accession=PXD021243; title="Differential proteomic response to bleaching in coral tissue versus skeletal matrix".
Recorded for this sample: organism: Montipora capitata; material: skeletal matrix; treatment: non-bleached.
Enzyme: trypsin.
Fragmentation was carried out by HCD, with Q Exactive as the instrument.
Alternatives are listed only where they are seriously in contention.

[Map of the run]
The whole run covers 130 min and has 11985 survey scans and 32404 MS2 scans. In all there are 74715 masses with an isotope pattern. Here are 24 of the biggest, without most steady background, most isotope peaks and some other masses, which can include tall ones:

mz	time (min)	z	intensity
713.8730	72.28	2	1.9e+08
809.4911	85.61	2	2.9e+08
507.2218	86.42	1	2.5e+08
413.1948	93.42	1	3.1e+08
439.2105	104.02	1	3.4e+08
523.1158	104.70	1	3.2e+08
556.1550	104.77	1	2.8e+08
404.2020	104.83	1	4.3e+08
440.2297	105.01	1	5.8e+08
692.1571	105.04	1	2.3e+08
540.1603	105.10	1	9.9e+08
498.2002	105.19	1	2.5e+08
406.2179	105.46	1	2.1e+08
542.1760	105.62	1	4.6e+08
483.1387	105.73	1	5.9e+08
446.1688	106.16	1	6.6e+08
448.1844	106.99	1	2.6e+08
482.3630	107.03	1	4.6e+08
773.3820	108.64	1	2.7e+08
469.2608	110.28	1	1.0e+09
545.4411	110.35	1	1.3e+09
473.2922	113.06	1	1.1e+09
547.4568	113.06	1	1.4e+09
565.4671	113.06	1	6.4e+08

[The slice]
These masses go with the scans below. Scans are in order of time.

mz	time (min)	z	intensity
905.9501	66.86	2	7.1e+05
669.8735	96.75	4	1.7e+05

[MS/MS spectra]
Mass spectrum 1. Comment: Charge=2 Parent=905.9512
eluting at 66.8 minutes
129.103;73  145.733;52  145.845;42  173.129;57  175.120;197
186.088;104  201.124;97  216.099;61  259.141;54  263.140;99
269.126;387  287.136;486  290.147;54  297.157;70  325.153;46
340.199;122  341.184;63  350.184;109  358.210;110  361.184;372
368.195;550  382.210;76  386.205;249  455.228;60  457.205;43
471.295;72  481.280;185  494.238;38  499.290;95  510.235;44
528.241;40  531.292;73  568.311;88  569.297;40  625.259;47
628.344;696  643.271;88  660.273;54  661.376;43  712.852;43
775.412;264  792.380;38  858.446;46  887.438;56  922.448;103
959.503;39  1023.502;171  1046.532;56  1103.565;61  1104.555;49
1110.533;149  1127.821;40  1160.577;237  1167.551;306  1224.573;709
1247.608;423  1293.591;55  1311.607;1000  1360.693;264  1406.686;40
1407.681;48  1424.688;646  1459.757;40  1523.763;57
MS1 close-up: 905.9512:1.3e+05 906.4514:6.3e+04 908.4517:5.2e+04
Best hit: SSIVLSGGSTM[Oxidation]FPGIADR [probable]
Peak assignments: internal SI-CO 173.129, y(1) 175.120, internal SI 201.124, y(2) 290.147, y(3) 361.184, y(5) 531.292, y(6) 628.344, y(14)++ 712.852, y(7) 775.412, y(8)-CH4SO 858.446, y(8) 922.448, y(9)-CH4SO 959.503, y(9) 1023.502, y(10)-CH4SO 1046.532, y(10) 1110.533, y(12)-CH4SO 1160.577, y(11) 1167.551, y(12) 1224.573, y(13)-CH4SO 1247.608, y(13)-H2O 1293.591, y(13) 1311.607, y(14)-CH4SO 1360.693, y(14)-H2O 1406.686, y(14)-H2O isotope 1407.681, y(14) 1424.688, y(15)-CH4SO 1459.757, y(15) 1523.763

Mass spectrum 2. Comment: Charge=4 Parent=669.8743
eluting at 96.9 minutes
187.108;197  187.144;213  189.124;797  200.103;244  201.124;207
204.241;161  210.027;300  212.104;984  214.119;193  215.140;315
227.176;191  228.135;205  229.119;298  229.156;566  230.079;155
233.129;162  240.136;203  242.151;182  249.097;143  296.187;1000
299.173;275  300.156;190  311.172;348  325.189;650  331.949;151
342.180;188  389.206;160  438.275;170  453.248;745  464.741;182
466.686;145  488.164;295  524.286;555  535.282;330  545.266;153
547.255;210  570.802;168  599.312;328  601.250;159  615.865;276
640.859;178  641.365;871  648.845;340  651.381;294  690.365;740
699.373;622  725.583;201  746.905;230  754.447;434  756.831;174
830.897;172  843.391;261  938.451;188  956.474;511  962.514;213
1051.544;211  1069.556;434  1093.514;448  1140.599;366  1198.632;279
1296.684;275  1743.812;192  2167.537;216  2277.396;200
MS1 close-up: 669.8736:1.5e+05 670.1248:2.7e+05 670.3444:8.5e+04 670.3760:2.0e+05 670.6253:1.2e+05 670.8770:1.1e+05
Best hit: NDEELNKLLAGVTIAQGGVLPNIQAV [secure]
Peak assignments: y(2) 189.124, internal GGV 214.119, internal AGV 228.135, b(2) 230.079, internal LAG 242.151, y(3)-H2O 299.173, y(3)-NH3 300.156, internal LPN 325.189, internal QGGV 342.180, internal LPNI 438.275, internal PNIQ 453.248, b(4) 488.164, internal PNIQA 524.286, b(9)++ 535.282, b(10)++ 570.802, b(11)++ 599.312, b(5) 601.250, y(6) 641.365, b(12)++ 648.845, b(13)-H2O++ 690.365, b(13)++ 699.373, b(14)-H2O++ 746.905, y(7) 754.447, b(7) 843.391, b(8) 956.474, b(9)-H2O 1051.544, b(9) 1069.556, b(10) 1140.599, b(12) 1296.684

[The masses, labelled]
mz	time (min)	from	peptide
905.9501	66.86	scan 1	SSIVLSGGSTM[Oxidation]FPGIADR
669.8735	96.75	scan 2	NDEELNKLLAGVTIAQGGVLPNIQAV